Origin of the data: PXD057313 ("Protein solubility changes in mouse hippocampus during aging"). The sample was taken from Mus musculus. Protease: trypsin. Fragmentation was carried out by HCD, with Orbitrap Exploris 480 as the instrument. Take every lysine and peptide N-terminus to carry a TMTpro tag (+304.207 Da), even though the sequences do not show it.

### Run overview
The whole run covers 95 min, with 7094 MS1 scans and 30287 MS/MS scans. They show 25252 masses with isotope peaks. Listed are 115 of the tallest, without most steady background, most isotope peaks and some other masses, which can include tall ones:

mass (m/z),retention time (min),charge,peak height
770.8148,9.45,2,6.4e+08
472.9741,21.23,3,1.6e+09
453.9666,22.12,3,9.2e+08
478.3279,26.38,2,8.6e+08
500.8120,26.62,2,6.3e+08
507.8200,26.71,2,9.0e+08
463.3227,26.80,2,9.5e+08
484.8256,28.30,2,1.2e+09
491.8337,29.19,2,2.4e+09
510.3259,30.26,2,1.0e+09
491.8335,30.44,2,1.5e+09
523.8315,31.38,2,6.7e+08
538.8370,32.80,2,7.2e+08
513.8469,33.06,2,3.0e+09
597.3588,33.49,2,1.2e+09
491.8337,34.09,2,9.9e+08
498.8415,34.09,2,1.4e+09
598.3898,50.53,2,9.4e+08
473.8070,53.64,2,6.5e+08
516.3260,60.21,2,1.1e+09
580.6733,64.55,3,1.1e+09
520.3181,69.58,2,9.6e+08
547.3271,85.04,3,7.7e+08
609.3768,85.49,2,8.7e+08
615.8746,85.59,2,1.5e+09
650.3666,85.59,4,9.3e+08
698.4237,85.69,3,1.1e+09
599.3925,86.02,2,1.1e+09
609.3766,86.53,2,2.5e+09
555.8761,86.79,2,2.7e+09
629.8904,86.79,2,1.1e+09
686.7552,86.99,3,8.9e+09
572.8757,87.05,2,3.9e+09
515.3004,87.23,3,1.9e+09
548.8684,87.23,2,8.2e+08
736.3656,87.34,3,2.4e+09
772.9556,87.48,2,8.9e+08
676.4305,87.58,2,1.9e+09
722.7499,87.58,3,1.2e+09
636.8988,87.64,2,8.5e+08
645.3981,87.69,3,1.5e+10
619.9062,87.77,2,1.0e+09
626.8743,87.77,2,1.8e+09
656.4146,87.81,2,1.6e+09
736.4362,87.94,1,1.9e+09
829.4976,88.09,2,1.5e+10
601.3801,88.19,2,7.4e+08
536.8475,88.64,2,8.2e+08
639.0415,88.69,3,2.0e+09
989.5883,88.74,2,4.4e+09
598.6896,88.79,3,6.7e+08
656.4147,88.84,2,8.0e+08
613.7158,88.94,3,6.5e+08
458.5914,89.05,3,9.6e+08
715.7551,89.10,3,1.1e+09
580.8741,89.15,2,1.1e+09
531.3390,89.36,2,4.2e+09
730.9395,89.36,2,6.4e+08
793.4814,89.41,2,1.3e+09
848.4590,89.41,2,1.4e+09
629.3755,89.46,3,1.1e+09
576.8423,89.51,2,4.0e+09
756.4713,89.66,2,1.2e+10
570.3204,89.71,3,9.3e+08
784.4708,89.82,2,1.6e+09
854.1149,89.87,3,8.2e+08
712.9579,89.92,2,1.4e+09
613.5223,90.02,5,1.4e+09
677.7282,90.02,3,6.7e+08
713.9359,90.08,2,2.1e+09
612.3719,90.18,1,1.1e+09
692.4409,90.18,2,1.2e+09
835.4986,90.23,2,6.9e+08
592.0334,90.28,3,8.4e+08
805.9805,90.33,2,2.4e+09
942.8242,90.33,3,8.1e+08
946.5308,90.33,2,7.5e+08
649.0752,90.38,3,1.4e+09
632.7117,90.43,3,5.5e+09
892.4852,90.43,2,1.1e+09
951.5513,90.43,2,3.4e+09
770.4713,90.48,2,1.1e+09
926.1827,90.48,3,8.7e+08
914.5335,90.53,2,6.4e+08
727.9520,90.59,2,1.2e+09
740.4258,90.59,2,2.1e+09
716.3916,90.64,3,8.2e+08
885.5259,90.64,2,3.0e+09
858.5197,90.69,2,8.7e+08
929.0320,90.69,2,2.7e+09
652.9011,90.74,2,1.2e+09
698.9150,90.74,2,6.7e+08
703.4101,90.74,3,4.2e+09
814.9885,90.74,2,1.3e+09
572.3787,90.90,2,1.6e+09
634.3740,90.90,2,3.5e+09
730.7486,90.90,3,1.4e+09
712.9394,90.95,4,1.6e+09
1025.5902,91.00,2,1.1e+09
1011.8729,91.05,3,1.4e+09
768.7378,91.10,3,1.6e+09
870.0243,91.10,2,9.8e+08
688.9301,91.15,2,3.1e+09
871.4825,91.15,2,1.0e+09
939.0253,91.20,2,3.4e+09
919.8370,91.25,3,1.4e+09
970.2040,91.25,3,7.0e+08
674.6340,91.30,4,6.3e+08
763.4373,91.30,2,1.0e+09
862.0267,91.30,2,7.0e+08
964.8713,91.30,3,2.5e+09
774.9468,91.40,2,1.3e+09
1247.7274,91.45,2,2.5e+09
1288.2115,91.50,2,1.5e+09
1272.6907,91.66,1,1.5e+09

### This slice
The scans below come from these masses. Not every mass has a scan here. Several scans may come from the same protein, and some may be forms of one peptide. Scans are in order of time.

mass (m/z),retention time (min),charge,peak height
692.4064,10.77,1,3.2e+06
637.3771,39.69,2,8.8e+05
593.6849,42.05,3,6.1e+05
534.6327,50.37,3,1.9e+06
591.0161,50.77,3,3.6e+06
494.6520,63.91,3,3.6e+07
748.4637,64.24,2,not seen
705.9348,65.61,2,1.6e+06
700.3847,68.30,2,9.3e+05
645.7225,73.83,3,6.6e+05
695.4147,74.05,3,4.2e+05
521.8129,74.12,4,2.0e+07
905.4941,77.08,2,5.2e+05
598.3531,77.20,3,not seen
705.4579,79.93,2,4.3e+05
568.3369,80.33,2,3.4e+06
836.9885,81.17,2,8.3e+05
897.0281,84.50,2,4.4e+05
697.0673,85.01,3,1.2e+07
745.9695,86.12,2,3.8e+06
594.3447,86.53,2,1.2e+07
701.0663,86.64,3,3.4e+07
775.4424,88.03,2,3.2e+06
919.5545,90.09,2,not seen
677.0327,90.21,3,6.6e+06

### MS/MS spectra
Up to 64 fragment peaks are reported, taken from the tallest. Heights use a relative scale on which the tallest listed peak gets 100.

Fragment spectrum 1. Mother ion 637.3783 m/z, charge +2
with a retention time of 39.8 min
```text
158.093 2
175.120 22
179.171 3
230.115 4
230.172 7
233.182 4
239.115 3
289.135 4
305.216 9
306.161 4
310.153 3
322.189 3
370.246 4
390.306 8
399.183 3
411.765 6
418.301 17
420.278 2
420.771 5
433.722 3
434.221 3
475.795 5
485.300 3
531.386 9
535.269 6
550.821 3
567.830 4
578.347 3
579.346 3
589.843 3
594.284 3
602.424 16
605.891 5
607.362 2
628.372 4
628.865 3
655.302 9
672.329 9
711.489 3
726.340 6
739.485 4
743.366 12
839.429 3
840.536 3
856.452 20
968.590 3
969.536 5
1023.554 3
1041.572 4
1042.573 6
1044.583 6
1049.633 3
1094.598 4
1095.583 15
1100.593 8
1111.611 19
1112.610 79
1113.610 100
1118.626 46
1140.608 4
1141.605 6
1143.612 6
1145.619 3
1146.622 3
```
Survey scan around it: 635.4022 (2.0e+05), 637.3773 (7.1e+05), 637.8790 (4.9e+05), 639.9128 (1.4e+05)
Possible peptides:
* IIAHTQMR (99%)
Source protein: Large ribosomal subunit protein uL3 (Rpl3, P27659)
Fragment annotation: 175.120: y1+; 856.452: y7+; 418.301: b1+; 602.424: b3+; 743.366: y6+; 531.386: b2+; 305.216: intact tag; 672.329: y5+; 655.302: y5-NH3+; 390.306: a1+; 726.340: y6-NH3+; 411.765: b5-H2O++; 535.269: y4+; 475.795: b6-H2O++; 420.771: b5++; 370.246: b4++; 306.161: y2+; 739.485: b4+; 628.372: prec-H2O++; 289.135: y2-NH3+; 628.865: prec-NH3++; 434.221: y3+; 711.489: a4+; 322.189: int(IAH); 310.153: int(AHT); 840.536: b5+; 839.429: y7-NH3+; 968.590: b6+; 158.093: y1-NH3+

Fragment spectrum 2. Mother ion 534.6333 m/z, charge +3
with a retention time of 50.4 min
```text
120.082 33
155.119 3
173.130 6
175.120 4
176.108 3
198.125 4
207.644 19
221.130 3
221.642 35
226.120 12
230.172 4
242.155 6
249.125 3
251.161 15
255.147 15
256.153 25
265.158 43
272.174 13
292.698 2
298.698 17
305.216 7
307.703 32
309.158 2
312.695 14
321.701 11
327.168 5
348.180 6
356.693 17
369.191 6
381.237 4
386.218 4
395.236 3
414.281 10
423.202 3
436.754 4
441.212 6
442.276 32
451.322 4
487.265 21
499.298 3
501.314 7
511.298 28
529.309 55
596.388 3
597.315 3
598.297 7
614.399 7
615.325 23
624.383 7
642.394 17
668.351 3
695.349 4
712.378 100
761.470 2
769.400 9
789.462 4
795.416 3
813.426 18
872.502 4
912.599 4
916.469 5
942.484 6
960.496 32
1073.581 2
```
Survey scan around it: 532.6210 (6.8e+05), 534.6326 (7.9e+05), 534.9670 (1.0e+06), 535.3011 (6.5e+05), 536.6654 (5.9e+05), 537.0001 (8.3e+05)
Possible peptides:
* HSIFTPQTNPR (99%)
Source protein: Plasminogen (Plg, P20918)
Fragment annotation: 712.378: y6+; 529.309: b2+; 265.158: b2++; 221.642: b1++; 120.082: immonium F; 960.496: y8+; 442.276: b1+; 511.298: b2-H2O+; 256.153: b2-H2O++; 615.325: y5+; 487.265: y4+; 813.426: y7+; 356.693: y6++; 642.394: b3+; 255.147: y2-NH3+; 312.695: b3-H2O++; 272.174: y2+; 226.120: int(PQ); 321.701: b3++; 414.281: a1+; 305.216: intact tag; 501.314: a2+; 624.383: b3-H2O+; 598.297: y5-NH3+; 614.399: a3+; 441.212: int(PQTN); 942.484: y8-H2O+; 348.180: y6-NH3++; 369.191: y3-NH3+; 327.168: int(TPQ); 175.120: y1+; 386.218: y3+; 789.462: b4+; 695.349: y6-NH3+; 872.502: b5-H2O+; 436.754: b5-H2O++; 198.125: int(PQ-CO); 395.236: b4++; 249.125: int(FT); 221.130: int(FT-CO); 795.416: y7-H2O+; 597.315: y5-H2O+; 1073.581: y9+; 309.158: int(TPQ-H2O); 761.470: a4+

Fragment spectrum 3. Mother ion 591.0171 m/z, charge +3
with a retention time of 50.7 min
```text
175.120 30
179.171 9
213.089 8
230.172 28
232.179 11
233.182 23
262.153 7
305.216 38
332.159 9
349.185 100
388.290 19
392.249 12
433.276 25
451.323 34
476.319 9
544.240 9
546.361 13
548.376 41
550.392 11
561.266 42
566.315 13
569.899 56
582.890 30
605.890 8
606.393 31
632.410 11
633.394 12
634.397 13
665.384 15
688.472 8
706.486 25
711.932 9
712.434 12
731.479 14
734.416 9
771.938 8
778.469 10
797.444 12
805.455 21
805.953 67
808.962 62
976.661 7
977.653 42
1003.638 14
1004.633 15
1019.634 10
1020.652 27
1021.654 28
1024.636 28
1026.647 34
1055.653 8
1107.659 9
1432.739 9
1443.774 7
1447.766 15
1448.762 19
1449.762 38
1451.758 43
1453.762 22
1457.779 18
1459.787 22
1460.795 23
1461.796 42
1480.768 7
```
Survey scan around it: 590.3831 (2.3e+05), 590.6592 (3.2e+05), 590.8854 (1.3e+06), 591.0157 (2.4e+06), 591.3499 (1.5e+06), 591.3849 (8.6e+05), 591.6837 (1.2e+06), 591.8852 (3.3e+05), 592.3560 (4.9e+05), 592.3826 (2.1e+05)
Possible peptides:
* SSSVLKPDSSR (99%)
Source protein: Adhesion G protein-coupled receptor L1 (Adgrl1, Q80TR1)
Fragment annotation: 349.185: y3+; 561.266: y5+; 305.216: intact tag; 175.120: y1+; 665.384: b4+; 566.315: b3+; 712.434: b8++ isotope; 392.249: b1+; 778.469: b5+; 544.240: y5-NH3+; 711.932: b8++; 332.159: y3-NH3+; 605.890: b6++; 262.153: y2+

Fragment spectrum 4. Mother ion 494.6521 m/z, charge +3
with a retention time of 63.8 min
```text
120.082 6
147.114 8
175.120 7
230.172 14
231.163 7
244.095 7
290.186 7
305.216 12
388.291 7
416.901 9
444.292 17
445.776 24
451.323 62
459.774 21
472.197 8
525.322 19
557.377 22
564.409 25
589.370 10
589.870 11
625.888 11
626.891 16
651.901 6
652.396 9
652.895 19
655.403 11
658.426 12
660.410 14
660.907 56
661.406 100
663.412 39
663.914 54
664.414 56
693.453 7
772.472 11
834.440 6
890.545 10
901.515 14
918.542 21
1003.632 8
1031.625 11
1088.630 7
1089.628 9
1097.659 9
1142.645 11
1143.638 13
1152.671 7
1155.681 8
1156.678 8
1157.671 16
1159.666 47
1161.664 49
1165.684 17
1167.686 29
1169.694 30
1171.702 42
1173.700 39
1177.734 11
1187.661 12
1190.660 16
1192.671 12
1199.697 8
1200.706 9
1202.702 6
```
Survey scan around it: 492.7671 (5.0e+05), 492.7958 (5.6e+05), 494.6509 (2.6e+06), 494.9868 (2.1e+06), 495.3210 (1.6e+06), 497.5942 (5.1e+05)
Possible peptides:
* RLTNELK (95%)
Source protein: Tropomyosin 1, alpha (Tpm1, E9Q452)
Fragment annotation: 451.323: y1+; 564.409: y2+; 557.377: b2-NH3+; 459.774: b5++; 918.542: b5+; 901.515: b5-NH3+; 305.216: intact tag; 658.426: b3-NH3+; 772.472: b4-NH3+; 1031.625: b6+; 890.545: a5+; 1003.632: a6+; 231.163: b1++; 693.453: y3+

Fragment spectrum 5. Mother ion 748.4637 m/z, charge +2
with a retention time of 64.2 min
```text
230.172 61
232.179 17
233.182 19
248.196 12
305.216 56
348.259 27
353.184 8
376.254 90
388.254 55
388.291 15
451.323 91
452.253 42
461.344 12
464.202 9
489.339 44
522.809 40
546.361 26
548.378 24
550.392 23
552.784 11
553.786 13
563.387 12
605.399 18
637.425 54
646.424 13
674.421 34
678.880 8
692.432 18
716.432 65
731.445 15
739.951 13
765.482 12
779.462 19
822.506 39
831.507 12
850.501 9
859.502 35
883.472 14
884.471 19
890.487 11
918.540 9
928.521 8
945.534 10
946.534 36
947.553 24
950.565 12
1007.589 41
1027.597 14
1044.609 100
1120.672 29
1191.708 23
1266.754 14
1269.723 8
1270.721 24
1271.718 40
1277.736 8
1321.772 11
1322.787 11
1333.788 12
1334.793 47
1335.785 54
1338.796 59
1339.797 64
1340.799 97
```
Possible peptides:
* ALGQGQSVK (99%)
Source protein: Nicotinamide/nicotinic acid mononucleotide adenylyltransferase 3 (Nmnat3, Q99JR6)
Fragment annotation: 451.323: y1+; 376.254: b1+; 305.216: intact tag; 637.425: y3+; 489.339: b2+; 1007.589: y7+; 822.506: y5+; 946.534: b7+; 859.502: b6+; 674.421: b4+; 1120.672: y8+; 348.259: a1+; 546.361: b3+; 550.392: y2+; 731.445: b5+; 1027.597: b8-H2O+; 739.951: prec-NH3++; 646.424: a4+; 950.565: y6+; 461.344: a2+; 765.482: y4+; 831.507: a6+; 918.540: a7+; 928.521: b7-H2O+

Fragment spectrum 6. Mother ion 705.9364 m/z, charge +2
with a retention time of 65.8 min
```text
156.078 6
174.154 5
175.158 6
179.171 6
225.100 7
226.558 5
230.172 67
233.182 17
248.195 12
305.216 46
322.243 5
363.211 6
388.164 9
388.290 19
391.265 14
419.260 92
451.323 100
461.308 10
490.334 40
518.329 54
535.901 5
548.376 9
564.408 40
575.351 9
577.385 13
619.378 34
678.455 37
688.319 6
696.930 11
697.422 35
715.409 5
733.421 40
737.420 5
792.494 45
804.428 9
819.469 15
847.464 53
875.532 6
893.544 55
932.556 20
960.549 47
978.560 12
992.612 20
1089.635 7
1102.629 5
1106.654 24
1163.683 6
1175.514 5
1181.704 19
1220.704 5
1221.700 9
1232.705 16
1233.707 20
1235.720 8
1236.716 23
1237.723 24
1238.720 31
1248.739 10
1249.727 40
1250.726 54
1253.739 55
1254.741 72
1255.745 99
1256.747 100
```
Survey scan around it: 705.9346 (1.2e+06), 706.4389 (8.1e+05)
Possible peptides:
* NVTNNLK (99%)
Source protein: Tropomyosin 3, gamma (Tpm3, D3Z6I8) (or a close relative)
Fragment annotation: 451.323: y1+; 419.260: b1+; 893.544: y5+; 518.329: b2+; 847.464: b5+; 960.549: b6+; 305.216: intact tag; 792.494: y4+; 733.421: b4+; 564.408: y2+; 490.334: a2+; 678.455: y3+; 697.422: prec-NH3++; 619.378: b3+; 992.612: y6+; 932.556: a6+; 819.469: a5+; 391.265: a1+; 696.930: prec-H2O++; 875.532: y5-H2O+; 715.409: b4-H2O+

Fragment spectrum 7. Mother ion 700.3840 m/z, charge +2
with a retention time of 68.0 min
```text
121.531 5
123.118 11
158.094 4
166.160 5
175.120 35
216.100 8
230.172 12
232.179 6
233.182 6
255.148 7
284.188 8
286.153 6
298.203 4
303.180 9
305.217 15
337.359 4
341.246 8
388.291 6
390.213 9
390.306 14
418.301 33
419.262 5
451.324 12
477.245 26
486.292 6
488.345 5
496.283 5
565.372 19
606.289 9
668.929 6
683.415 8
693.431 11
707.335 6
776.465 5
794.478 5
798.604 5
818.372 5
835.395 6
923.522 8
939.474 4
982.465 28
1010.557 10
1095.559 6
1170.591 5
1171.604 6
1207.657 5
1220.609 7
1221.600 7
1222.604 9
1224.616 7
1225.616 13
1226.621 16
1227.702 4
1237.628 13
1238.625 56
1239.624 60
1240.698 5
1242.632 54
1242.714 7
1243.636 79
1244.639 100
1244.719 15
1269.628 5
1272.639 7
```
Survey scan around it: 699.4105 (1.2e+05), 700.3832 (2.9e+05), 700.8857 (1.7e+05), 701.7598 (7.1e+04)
Possible peptides:
* LFQTESSQR (99%)
Source protein: Pre-B-cell leukemia transcription factor-interacting protein 1 (Pbxip1, Q3TVI8)
Fragment annotation: 175.120: y1+; 418.301: b1+; 982.465: y8+; 477.245: y4+; 565.372: b2+; 305.217: intact tag; 390.306: a1+; 693.431: b3+; 1010.557: b6+; 390.213: y3+; 303.180: y2+; 606.289: y5+; 923.522: b5+; 286.153: y2-NH3+; 835.395: y7+; 707.335: y6+; 818.372: y7-NH3+; 794.478: b4+; 776.465: b4-H2O+; 158.094: y1-NH3+

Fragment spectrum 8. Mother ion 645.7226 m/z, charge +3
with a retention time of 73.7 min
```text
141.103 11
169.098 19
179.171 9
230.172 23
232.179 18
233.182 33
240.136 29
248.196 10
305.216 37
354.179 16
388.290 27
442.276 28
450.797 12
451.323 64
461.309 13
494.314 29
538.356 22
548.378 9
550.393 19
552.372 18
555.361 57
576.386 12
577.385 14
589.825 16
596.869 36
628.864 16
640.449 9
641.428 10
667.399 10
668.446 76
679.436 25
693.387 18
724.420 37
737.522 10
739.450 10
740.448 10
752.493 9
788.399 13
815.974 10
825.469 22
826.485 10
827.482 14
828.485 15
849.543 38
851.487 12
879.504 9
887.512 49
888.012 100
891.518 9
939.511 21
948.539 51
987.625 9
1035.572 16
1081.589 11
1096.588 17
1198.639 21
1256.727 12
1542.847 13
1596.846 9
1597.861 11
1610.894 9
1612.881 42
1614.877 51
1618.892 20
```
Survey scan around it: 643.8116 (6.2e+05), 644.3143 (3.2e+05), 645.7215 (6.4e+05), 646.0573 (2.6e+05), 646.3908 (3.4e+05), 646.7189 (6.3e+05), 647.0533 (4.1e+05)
Possible peptides:
* KYSPGDEVK (99%)
Source protein: Protein RRP5 homolog (Pdcd11, Q6NS46)
Fragment annotation: 451.323: y1+; 948.539: y6+; 305.216: intact tag; 494.314: b3++; 679.436: y3+; 1198.639: y8+; 550.393: y2+; 693.387: b7++; 628.864: b6++; 1035.572: y7+; 450.797: b2++; 851.487: y5+; 1256.727: b6+; 737.522: b1+; 987.625: b3+

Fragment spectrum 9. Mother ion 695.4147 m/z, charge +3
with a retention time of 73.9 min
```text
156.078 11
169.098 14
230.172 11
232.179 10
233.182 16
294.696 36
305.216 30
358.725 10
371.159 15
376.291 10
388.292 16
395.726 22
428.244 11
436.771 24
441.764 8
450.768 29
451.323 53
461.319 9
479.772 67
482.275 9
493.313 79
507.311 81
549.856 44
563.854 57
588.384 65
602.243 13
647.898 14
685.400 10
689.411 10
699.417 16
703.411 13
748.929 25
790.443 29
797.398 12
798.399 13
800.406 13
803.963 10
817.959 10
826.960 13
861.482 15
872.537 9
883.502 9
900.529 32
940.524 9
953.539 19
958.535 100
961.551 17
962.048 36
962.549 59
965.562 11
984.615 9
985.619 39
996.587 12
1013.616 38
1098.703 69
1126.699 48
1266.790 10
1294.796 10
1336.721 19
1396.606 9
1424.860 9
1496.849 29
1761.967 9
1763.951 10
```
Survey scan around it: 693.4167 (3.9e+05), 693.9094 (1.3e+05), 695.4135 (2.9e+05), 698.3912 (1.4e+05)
Possible peptides:
* RAPSPSLLPASDHK (99%)
Source protein: SH3 and multiple ankyrin repeat domains protein 1 (Shank1, D3YZU1)
Fragment annotation: 958.535: y6+; 507.311: b7++; 1098.703: a8+; 479.772: y6++; 588.384: y2+; 563.854: b8++; 451.323: y1+; 1126.699: b8+; 985.619: a7+; 1013.616: b7+; 294.696: y2++; 900.529: b6+; 305.216: intact tag; 790.443: y4+; 1496.849: b12+; 450.768: b6++; 748.929: b12++; 395.726: y4++; 699.417: b4-NH3+; 371.159: int(PASD); 861.482: y5+; 169.098: int(AP); 647.898: b10++; 703.411: y3+; 996.587: b7-NH3+; 1266.790: a10+; 1294.796: b10+; 358.725: b4++; 689.411: prec-H2O+++; 685.400: y3-H2O+; 461.319: b1+; 883.502: b6-NH3+; 940.524: y6-H2O+; 872.537: a6+; 441.764: b6-H2O++

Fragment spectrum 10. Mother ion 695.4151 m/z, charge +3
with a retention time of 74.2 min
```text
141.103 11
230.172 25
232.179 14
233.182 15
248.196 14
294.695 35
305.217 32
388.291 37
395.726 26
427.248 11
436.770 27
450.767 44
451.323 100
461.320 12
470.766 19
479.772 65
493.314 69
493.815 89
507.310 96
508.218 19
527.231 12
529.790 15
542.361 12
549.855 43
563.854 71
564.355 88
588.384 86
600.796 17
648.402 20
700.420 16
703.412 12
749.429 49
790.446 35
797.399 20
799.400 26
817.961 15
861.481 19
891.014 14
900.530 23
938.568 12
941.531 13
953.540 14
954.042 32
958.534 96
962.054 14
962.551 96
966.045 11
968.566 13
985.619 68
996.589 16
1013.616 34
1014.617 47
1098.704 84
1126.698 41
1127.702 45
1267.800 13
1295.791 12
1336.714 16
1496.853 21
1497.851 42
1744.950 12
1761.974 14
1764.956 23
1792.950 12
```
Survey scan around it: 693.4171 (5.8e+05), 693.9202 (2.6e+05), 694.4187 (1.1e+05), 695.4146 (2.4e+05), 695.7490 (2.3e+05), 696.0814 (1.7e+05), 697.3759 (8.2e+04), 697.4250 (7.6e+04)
Same precursor as scan 9 and at about the same time. Recurring here: scan 9's y2+, y2++, y3+, y4+, y4++, y5+, y6+ and y6++.
Possible peptides:
* RAPSPSLLPASDHK (99%)
Source protein: SH3 and multiple ankyrin repeat domains protein 1 (Shank1, D3YZU1)
Fragment annotation: 451.323: y1+; 958.534: y6+; 507.310: b7++; 564.355: b8++ isotope; 588.384: y2+; 1098.704: a8+; 563.854: b8++; 985.619: a7+; 479.772: y6++; 1127.702: b8+ isotope; 450.767: b6++; 1126.698: b8+; 790.446: y4+; 294.695: y2++; 1013.616: b7+; 305.217: intact tag; 395.726: y4++; 900.530: b6+; 1496.853: b12+; 508.218: int(PASDH); 861.481: y5+; 470.766: y6-H2O++; 996.589: b7-NH3+; 703.412: y3+; 461.320: b1+

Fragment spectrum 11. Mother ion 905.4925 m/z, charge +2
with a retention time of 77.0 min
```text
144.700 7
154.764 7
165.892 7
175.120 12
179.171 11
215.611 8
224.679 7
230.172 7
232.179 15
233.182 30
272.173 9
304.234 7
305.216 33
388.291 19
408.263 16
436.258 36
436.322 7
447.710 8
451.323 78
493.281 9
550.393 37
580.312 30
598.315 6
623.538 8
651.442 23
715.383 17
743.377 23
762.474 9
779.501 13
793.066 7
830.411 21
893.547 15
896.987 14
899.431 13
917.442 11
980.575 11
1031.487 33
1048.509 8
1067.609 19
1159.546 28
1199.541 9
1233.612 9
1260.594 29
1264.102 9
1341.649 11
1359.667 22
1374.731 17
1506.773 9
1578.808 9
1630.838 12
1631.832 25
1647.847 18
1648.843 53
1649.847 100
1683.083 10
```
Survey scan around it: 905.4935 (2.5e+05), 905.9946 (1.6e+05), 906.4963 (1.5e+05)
Possible peptides:
* MGSYSSNQTVK (99%)
Source protein: Protein RRP5 homolog (Pdcd11, Q6NS46)
Fragment annotation: 451.323: y1+; 550.393: y2+; 436.258: b1+; 1031.487: b7+; 305.216: intact tag; 580.312: b3+; 1260.594: b9+; 1159.546: b8+; 651.442: y3+; 743.377: b4+; 1359.667: b10+; 830.411: b5+; 1067.609: y7+; 715.383: a4+; 1374.731: y10+; 408.263: a1+; 893.547: y5+; 896.987: prec-NH3++; 779.501: y4+; 899.431: b6-H2O+; 980.575: y6+; 917.442: b6+; 1341.649: b10-H2O+; 762.474: y4-NH3+; 493.281: b2+

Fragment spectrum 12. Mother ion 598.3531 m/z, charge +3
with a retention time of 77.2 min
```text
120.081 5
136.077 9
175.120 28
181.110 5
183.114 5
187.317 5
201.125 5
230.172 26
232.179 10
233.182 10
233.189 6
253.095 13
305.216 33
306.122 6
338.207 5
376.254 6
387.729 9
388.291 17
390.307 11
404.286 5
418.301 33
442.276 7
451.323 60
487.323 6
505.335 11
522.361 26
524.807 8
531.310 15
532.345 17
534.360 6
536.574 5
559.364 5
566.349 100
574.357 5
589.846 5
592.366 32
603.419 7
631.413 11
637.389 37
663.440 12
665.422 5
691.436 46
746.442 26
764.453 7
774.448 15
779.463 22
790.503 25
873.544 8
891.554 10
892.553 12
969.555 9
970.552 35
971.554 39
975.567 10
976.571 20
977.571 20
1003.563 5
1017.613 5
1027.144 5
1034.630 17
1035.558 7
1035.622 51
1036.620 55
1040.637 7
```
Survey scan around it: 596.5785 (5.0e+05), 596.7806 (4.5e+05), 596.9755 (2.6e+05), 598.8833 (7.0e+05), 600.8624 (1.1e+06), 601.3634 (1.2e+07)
Possible peptides:
* LSSVVTQHDAK (90%)
Source protein: Tyrosine--tRNA ligase, cytoplasmic (Yars1, Q91WQ3)
Fragment annotation: 451.323: y1+; 691.436: b4+; 637.389: y3+; 418.301: b1+; 305.216: intact tag; 592.366: b3+; 522.361: y2+; 790.503: b5+; 774.448: y4+; 663.440: a4+; 390.307: a1+; 505.335: b2+; 891.554: b6+; 387.729: y4++; 873.544: b6-H2O+; 487.323: b2-H2O+; 1003.563: y6+; 574.357: b3-H2O+

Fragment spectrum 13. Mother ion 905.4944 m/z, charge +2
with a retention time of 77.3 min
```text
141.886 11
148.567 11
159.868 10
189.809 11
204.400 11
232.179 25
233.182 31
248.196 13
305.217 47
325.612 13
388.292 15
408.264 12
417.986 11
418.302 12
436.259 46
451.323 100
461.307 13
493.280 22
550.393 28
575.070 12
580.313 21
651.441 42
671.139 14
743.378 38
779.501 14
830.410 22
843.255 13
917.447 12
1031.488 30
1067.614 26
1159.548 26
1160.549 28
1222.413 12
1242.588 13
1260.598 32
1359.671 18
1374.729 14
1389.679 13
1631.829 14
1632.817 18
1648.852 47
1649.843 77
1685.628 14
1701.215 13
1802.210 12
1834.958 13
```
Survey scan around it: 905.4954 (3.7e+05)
The same precursor as scan 11 and at about the same time. The peaks in common include that scan's b9+, b10+, y1+, y2+, y3+, y4+, y7+ and y10+.
Possible peptides:
* MGSYSSNQTVK (99%)
Source protein: Protein RRP5 homolog (Pdcd11, Q6NS46)
Fragment annotation: 451.323: y1+; 305.217: intact tag; 436.259: b1+; 651.441: y3+; 743.378: b4+; 1260.598: b9+; 1031.488: b7+; 1160.549: b8+ isotope; 550.393: y2+; 1159.548: b8+; 1067.614: y7+; 493.280: b2+; 830.410: b5+; 580.313: b3+; 1359.671: b10+; 1374.729: y10+; 779.501: y4+; 1242.588: b9-H2O+; 408.264: a1+; 917.447: b6+

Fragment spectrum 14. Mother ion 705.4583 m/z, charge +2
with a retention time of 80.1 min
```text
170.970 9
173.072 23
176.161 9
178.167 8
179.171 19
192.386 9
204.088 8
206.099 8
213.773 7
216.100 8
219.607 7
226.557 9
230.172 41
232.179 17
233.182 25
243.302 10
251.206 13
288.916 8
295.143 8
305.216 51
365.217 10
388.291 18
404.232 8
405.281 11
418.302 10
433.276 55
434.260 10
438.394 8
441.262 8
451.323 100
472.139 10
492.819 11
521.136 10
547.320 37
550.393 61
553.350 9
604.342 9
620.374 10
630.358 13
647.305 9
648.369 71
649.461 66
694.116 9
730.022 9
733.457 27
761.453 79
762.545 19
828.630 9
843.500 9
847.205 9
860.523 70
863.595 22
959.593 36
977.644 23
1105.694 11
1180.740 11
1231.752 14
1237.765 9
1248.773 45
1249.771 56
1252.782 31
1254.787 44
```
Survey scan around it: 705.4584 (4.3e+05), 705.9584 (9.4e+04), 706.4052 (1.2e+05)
Possible peptides:
* QNTIVVK (99%)
Source protein: Protein BANP (Banp, Q8VBU8)
Fragment annotation: 451.323: y1+; 761.453: b4+; 648.369: b3+; 860.523: b5+; 649.461: y3+; 550.393: y2+; 433.276: b1+; 305.216: intact tag; 547.320: b2+; 959.593: b6+; 733.457: a4+; 977.644: y6+; 863.595: y5+; 762.545: y4+; 630.358: b3-H2O+; 405.281: a1+; 620.374: a3+; 843.500: b5-NH3+; 216.100: int(NT)

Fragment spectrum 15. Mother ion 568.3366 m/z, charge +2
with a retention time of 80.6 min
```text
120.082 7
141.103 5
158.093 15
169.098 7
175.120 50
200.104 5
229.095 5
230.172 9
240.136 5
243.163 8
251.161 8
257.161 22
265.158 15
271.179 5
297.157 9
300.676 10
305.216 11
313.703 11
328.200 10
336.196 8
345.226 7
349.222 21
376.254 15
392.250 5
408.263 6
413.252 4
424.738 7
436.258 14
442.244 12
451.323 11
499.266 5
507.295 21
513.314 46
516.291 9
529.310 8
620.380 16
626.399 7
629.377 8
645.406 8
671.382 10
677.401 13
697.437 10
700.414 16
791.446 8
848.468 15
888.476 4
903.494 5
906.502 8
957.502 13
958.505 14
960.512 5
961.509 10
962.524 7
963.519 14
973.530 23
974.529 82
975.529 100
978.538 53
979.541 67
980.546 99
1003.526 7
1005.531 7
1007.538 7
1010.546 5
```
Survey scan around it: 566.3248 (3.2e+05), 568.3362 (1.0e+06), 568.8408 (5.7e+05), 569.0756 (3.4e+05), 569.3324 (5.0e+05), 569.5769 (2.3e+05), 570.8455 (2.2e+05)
Possible peptides:
* MALGNGLR (99%)
Source protein: Long-chain fatty acid transport protein 4 (Slc27a4, Q91VE0)
Fragment annotation: 175.120: y1+; 507.295: b2+; 620.380: b3+; 700.414: y7+; 158.093: y1-NH3+; 848.468: b6+; 436.258: b1+; 677.401: b4+; 442.244: y4-NH3+; 305.216: intact tag; 328.200: y3-NH3+; 516.291: y5+; 629.377: y6+; 791.446: b5+; 345.226: y3+; 408.263: a1+; 499.266: y5-NH3+; 271.179: y2-NH3+; 229.095: int(GNG)

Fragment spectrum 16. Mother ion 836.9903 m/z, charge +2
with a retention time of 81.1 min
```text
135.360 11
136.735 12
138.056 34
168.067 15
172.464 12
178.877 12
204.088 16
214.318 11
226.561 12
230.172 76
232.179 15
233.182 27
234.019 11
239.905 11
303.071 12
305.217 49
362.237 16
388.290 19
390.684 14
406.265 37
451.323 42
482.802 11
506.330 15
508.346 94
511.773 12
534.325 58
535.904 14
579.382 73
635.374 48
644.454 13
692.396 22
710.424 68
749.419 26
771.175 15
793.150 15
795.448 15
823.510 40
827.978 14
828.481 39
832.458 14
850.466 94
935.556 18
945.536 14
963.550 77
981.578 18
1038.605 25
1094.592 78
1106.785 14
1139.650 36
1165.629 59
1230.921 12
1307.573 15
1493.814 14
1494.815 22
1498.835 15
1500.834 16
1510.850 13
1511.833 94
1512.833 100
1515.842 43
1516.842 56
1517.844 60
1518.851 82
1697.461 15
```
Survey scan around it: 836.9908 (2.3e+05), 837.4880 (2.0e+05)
Possible peptides:
* TQTGGTIMAGK (99%)
Source protein: Histone deacetylase 11 (Hdac11, Q91WA3)
Fragment annotation: 850.466: b6+; 508.346: y2+; 1094.592: b8+; 963.550: b7+; 579.382: y3+; 710.424: y4+; 1165.629: b9+; 534.325: b2+; 305.217: intact tag; 635.374: b3+; 451.323: y1+; 823.510: y5+; 828.481: prec-NH3++; 406.265: b1+; 1139.650: y9+; 749.419: b5+; 1038.605: y8+; 692.396: b4+; 935.556: a7+; 981.578: y7+; 506.330: a2+; 945.536: b7-H2O+; 827.978: prec-H2O++; 832.458: b6-H2O+

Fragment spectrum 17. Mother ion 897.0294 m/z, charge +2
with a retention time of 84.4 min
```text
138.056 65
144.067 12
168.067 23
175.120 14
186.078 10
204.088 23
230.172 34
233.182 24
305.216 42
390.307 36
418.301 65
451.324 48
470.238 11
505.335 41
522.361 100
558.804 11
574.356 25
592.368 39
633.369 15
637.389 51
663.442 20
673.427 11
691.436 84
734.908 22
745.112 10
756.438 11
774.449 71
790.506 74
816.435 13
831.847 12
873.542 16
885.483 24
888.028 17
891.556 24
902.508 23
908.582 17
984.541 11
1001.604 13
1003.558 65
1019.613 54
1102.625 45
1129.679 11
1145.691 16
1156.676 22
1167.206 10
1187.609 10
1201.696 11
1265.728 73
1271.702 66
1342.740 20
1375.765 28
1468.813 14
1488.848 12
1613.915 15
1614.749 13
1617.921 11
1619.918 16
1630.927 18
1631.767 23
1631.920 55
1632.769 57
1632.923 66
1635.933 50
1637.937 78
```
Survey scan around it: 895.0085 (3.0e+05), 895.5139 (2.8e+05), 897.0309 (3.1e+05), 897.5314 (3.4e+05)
Same neutral mass as scan 12, in a different charge state, but 7 min later. Shared peaks include that scan's b4+, b5+, b6+, y1+, y2+, y3+, y4+ and y6+.
Possible peptides:
* LSSVVTQHDAK (99%)
Source protein: Tyrosine--tRNA ligase, cytoplasmic (Yars1, Q91WQ3)
Fragment annotation: 522.361: y2+; 691.436: b4+; 790.506: b5+; 774.449: y4+; 1271.702: b9+; 418.301: b1+; 1003.558: y6+; 1019.613: b7+; 637.389: y3+; 451.324: y1+; 1102.625: y7+; 305.216: intact tag; 505.335: b2+; 592.368: b3+; 390.307: a1+; 1375.765: y10+; 574.356: b3-H2O+; 885.483: y5-NH3+; 891.556: b6+; 902.508: y5+; 1156.676: b8+; 663.442: a4+; 1342.740: b10+; 888.028: prec-H2O++; 873.542: b6-H2O+; 1001.604: b7-H2O+; 1201.696: y8+; 673.427: b4-H2O+; 756.438: y4-H2O+

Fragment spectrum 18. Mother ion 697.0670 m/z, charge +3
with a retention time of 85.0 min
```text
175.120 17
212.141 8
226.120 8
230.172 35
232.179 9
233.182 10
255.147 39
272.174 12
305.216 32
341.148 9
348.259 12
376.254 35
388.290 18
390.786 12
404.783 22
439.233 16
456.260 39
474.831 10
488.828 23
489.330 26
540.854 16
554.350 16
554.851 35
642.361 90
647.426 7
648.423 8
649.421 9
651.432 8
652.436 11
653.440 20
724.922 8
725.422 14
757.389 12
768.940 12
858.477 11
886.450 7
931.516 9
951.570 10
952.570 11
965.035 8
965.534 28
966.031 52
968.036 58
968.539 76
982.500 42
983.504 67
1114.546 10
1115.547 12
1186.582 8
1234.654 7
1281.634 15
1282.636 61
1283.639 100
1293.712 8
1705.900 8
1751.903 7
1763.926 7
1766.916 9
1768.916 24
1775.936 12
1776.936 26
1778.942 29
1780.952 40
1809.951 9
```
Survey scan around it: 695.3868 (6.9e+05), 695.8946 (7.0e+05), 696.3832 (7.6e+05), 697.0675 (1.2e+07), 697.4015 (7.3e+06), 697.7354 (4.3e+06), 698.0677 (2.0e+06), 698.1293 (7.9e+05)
Possible peptides:
* AKPAMPQDSVPSPR (99%)
Source protein: ATP-citrate synthase (Acly, Q3V117)
Fragment annotation: 642.361: y6+; 982.500: y9+; 255.147: y2-NH3+; 456.260: y4+; 376.254: b1+; 305.216: intact tag; 489.330: b4++ isotope; 488.828: b4++; 404.783: b2++; 175.120: y1+; 439.233: y4-NH3+; 554.350: b5++; 1281.634: y12+; 757.389: y7+; 348.259: a1+; 272.174: y2+; 341.148: int(PQD)

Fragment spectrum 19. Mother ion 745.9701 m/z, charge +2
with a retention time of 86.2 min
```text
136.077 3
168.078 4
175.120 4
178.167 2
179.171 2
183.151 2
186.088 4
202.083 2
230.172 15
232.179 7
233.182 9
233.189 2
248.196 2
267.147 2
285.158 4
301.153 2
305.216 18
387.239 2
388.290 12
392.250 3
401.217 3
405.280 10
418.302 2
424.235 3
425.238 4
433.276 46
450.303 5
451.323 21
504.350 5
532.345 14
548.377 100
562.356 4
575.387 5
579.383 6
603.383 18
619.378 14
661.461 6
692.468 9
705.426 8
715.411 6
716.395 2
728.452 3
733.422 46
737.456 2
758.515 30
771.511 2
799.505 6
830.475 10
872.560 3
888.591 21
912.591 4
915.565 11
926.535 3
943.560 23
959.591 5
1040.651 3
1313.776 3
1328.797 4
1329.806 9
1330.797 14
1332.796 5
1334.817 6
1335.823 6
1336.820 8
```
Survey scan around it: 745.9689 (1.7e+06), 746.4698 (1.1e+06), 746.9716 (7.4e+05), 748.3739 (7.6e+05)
Possible peptides:
* QVSNPLPK (99%)
Source protein: Huntingtin-interacting protein 1 (Hip1, Q8VD75)
Fragment annotation: 548.377: y2+; 733.422: b4+; 433.276: b1+; 758.515: y4+; 943.560: b6+; 451.323: y1+; 305.216: intact tag; 532.345: b2+; 619.378: b3+; 915.565: a6+; 830.475: b5+; 405.280: a1+; 705.426: a4+; 661.461: y3+; 715.411: b4-H2O+; 504.350: a2+; 959.591: y6+; 872.560: y5+; 1040.651: y7-H2O+; 926.535: b6-NH3+; 737.456: prec-NH3++; 202.083: int(SN); 716.395: b4-NH3+; 301.153: int(VSN)

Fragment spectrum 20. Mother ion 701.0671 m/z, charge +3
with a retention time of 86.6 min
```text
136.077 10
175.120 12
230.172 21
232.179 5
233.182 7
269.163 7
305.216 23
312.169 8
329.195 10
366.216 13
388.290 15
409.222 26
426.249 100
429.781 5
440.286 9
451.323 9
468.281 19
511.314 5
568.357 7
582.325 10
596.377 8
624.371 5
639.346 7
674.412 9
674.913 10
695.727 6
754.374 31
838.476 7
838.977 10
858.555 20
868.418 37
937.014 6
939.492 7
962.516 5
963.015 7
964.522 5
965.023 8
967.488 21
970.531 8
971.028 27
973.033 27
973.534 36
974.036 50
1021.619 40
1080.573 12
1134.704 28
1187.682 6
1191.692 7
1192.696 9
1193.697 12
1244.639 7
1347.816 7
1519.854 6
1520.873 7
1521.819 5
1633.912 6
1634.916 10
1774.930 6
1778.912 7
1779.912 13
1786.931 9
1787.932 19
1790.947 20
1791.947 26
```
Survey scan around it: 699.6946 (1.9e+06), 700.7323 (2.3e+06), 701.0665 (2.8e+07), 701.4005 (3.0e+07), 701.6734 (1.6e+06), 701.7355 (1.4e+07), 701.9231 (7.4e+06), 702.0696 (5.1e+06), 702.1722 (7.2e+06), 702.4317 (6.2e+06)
Possible peptides:
* YNGDNVIYKPPGR (99%)
Source protein: Endoplasmic reticulum resident protein 44 (Erp44, Q9D1Q6)
Fragment annotation: 426.249: y4+; 1021.619: y6+; 868.418: b5+; 754.374: b4+; 1134.704: y7+; 409.222: y4-NH3+; 305.216: intact tag; 967.488: b6+; 858.555: y5+; 468.281: b1+; 1080.573: b7+; 175.120: y1+; 838.977: b9++ isotope; 674.913: y9++ isotope; 1634.916: y12+ isotope; 582.325: b2+; 136.077: immonium Y; 329.195: y3+; 674.412: y9++; 440.286: a1+; 312.169: y3-NH3+; 596.377: int(YK); 639.346: b3+; 838.476: b9++; 939.492: a6+; 1347.816: y9+; 1633.912: y12+; 1519.854: y11+; 511.314: y6++; 429.781: y5++

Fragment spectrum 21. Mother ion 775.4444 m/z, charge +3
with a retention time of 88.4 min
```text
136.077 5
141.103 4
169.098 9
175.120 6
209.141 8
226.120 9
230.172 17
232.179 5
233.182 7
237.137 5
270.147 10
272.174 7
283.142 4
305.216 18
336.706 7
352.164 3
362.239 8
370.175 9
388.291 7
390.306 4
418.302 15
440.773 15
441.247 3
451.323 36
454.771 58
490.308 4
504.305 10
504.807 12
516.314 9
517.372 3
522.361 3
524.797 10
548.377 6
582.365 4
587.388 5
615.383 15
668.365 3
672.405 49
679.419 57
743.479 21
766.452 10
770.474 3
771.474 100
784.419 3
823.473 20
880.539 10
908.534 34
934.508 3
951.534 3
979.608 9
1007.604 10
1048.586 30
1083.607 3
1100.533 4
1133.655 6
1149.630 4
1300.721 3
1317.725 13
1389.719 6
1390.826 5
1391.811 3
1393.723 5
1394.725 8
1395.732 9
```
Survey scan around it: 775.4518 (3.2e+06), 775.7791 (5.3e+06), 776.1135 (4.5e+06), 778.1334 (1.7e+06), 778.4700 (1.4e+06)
Possible peptides:
* GPGVGVHVPATPQGSPMK (99%)
Source protein: Tubulin-specific chaperone cofactor E-like protein (Tbcel, Q8C5W3)
Fragment annotation: 771.474: b6+; 454.771: b7++; 679.419: y3+; 672.405: b5+; 451.323: y1+; 908.534: b7+; 1048.586: y7+; 743.479: a6+; 823.473: y5+; 305.216: intact tag; 615.383: b4+; 1317.725: y10+; 504.807: b8++ isotope; 504.305: b8++; 524.797: y7++; 880.539: a7+; 270.147: int(PAT); 1007.604: b8+; 766.452: y4+; 169.098: int(PA); 226.120: int(PQ); 370.175: int(PQGS); 979.608: a8+; 516.314: b3+; 362.239: b1+; 209.141: int(VH-CO); 587.388: a4+; 237.137: int(VH); 283.142: int(PQG); 582.365: y2+; 1149.630: y8+; 141.103: int(PA-CO); 934.508: y6-NH3+; 951.534: y6+

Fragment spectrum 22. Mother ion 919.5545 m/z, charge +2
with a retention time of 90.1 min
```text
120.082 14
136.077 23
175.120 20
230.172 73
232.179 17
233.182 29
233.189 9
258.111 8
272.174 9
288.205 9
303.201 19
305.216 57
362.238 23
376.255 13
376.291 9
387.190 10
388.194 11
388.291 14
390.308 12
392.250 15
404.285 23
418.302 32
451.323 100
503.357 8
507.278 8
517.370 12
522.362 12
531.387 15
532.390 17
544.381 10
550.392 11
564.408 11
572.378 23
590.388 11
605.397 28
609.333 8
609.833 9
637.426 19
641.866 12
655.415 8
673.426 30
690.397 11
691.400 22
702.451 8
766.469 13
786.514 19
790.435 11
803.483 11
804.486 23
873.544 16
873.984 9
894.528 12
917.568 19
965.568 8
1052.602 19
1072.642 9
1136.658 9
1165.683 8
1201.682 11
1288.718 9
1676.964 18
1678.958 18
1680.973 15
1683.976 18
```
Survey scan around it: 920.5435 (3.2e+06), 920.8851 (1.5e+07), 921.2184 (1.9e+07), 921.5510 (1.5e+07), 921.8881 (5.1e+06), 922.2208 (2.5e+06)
Possible peptides:
* GPLTISAQESVK (99%)
Source protein: Intersectin-1 (Itsn1, Q9Z0R4)
Fragment annotation: 451.323: y1+; 305.216: intact tag; 673.426: b4+; 362.238: b1+; 572.378: b3+; 786.514: b5+; 637.426: y3+; 1052.602: y7+; 873.544: b6+; 766.469: y4+; 894.528: y5+; 1201.682: b9+; 550.392: y2+; 544.381: a3+; 1072.642: b8+; 1288.718: b10+; 965.568: y6+; 655.415: b4-H2O+; 1165.683: y8+

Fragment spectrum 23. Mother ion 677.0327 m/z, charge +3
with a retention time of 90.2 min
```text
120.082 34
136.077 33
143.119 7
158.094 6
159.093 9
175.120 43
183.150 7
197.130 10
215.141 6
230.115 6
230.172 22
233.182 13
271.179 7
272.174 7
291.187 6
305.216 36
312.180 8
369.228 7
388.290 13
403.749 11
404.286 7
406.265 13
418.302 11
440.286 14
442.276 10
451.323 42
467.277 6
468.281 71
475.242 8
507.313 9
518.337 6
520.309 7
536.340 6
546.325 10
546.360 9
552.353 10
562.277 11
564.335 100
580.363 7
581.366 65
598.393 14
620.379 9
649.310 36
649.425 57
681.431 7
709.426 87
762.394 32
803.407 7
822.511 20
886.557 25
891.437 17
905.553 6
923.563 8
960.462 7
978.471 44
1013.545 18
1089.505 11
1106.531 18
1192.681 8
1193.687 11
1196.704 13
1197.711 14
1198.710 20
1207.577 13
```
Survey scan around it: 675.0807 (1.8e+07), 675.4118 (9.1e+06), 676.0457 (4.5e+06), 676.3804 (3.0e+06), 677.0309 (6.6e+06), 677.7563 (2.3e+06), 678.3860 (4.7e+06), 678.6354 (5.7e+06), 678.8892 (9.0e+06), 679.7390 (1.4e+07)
Possible peptides:
* YLQLTQSELSSYHR (99%)
Source protein: Tetratricopeptide repeat protein 9C (Ttc9c, Q810A3)
Fragment annotation: 709.426: b3+; 468.281: b1+; 581.366: b2+; 978.471: y8+; 175.120: y1+; 305.216: intact tag; 649.310: y5+; 136.077: immonium Y; 762.394: y6+; 822.511: b4+; 1106.531: y9+; 891.437: y7+; 440.286: a1+; 1207.577: y10+; 1089.505: y9-NH3+; 562.277: y4+; 197.130: int(LT-H2O); 923.563: b5+; 475.242: y3+; 312.180: y2+; 681.431: a3+; 960.462: y8-H2O+; 158.094: y1-NH3+; 230.115: int(TQ); 215.141: int(LT); 905.553: b5-H2O+

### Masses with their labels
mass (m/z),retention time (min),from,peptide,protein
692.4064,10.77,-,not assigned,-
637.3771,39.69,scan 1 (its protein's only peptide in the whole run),IIAHTQMR,Rpl3 (rests on one peptide)
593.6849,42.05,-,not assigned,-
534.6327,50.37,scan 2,HSIFTPQTNPR,Plg
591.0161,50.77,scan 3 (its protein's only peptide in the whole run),SSSVLKPDSSR,Adgrl1 (rests on one peptide)
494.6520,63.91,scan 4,RLTNELK,Tpm1
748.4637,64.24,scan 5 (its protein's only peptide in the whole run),ALGQGQSVK,Nmnat3 (rests on one peptide)
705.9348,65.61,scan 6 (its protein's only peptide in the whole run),NVTNNLK,Tpm3 (or a close relative) (rests on one peptide)
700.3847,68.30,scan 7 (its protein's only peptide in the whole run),LFQTESSQR,Pbxip1 (rests on one peptide)
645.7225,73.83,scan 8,KYSPGDEVK,Pdcd11
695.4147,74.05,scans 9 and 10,RAPSPSLLPASDHK,Shank1
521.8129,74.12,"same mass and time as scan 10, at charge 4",RAPSPSLLPASDHK,Shank1
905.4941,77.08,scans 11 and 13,MGSYSSNQTVK,Pdcd11
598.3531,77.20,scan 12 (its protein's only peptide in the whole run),LSSVVTQHDAK,Yars1 (rests on one peptide)
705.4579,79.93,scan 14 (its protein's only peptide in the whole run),QNTIVVK,Banp (rests on one peptide)
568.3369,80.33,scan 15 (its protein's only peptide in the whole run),MALGNGLR,Slc27a4 (rests on one peptide)
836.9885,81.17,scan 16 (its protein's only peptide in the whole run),TQTGGTIMAGK,Hdac11 (rests on one peptide)
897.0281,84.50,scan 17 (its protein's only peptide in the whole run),LSSVVTQHDAK,Yars1 (rests on one peptide)
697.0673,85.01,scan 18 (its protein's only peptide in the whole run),AKPAMPQDSVPSPR,Acly (rests on one peptide)
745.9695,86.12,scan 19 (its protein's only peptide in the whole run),QVSNPLPK,Hip1 (rests on one peptide)
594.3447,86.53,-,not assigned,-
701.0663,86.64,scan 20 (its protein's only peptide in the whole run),YNGDNVIYKPPGR,Erp44 (rests on one peptide)
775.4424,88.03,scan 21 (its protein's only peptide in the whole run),GPGVGVHVPATPQGSPMK,Tbcel (rests on one peptide)
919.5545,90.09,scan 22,GPLTISAQESVK,Itsn1
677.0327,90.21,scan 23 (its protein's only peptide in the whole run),YLQLTQSELSSYHR,Ttc9c (rests on one peptide)

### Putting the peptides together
- Scans 8, 11 and 13: 2 peptides of Protein RRP5 homolog (Pdcd11, Q6NS46). These scans cover residues 318-328 and 496-504 of its 1862 residues.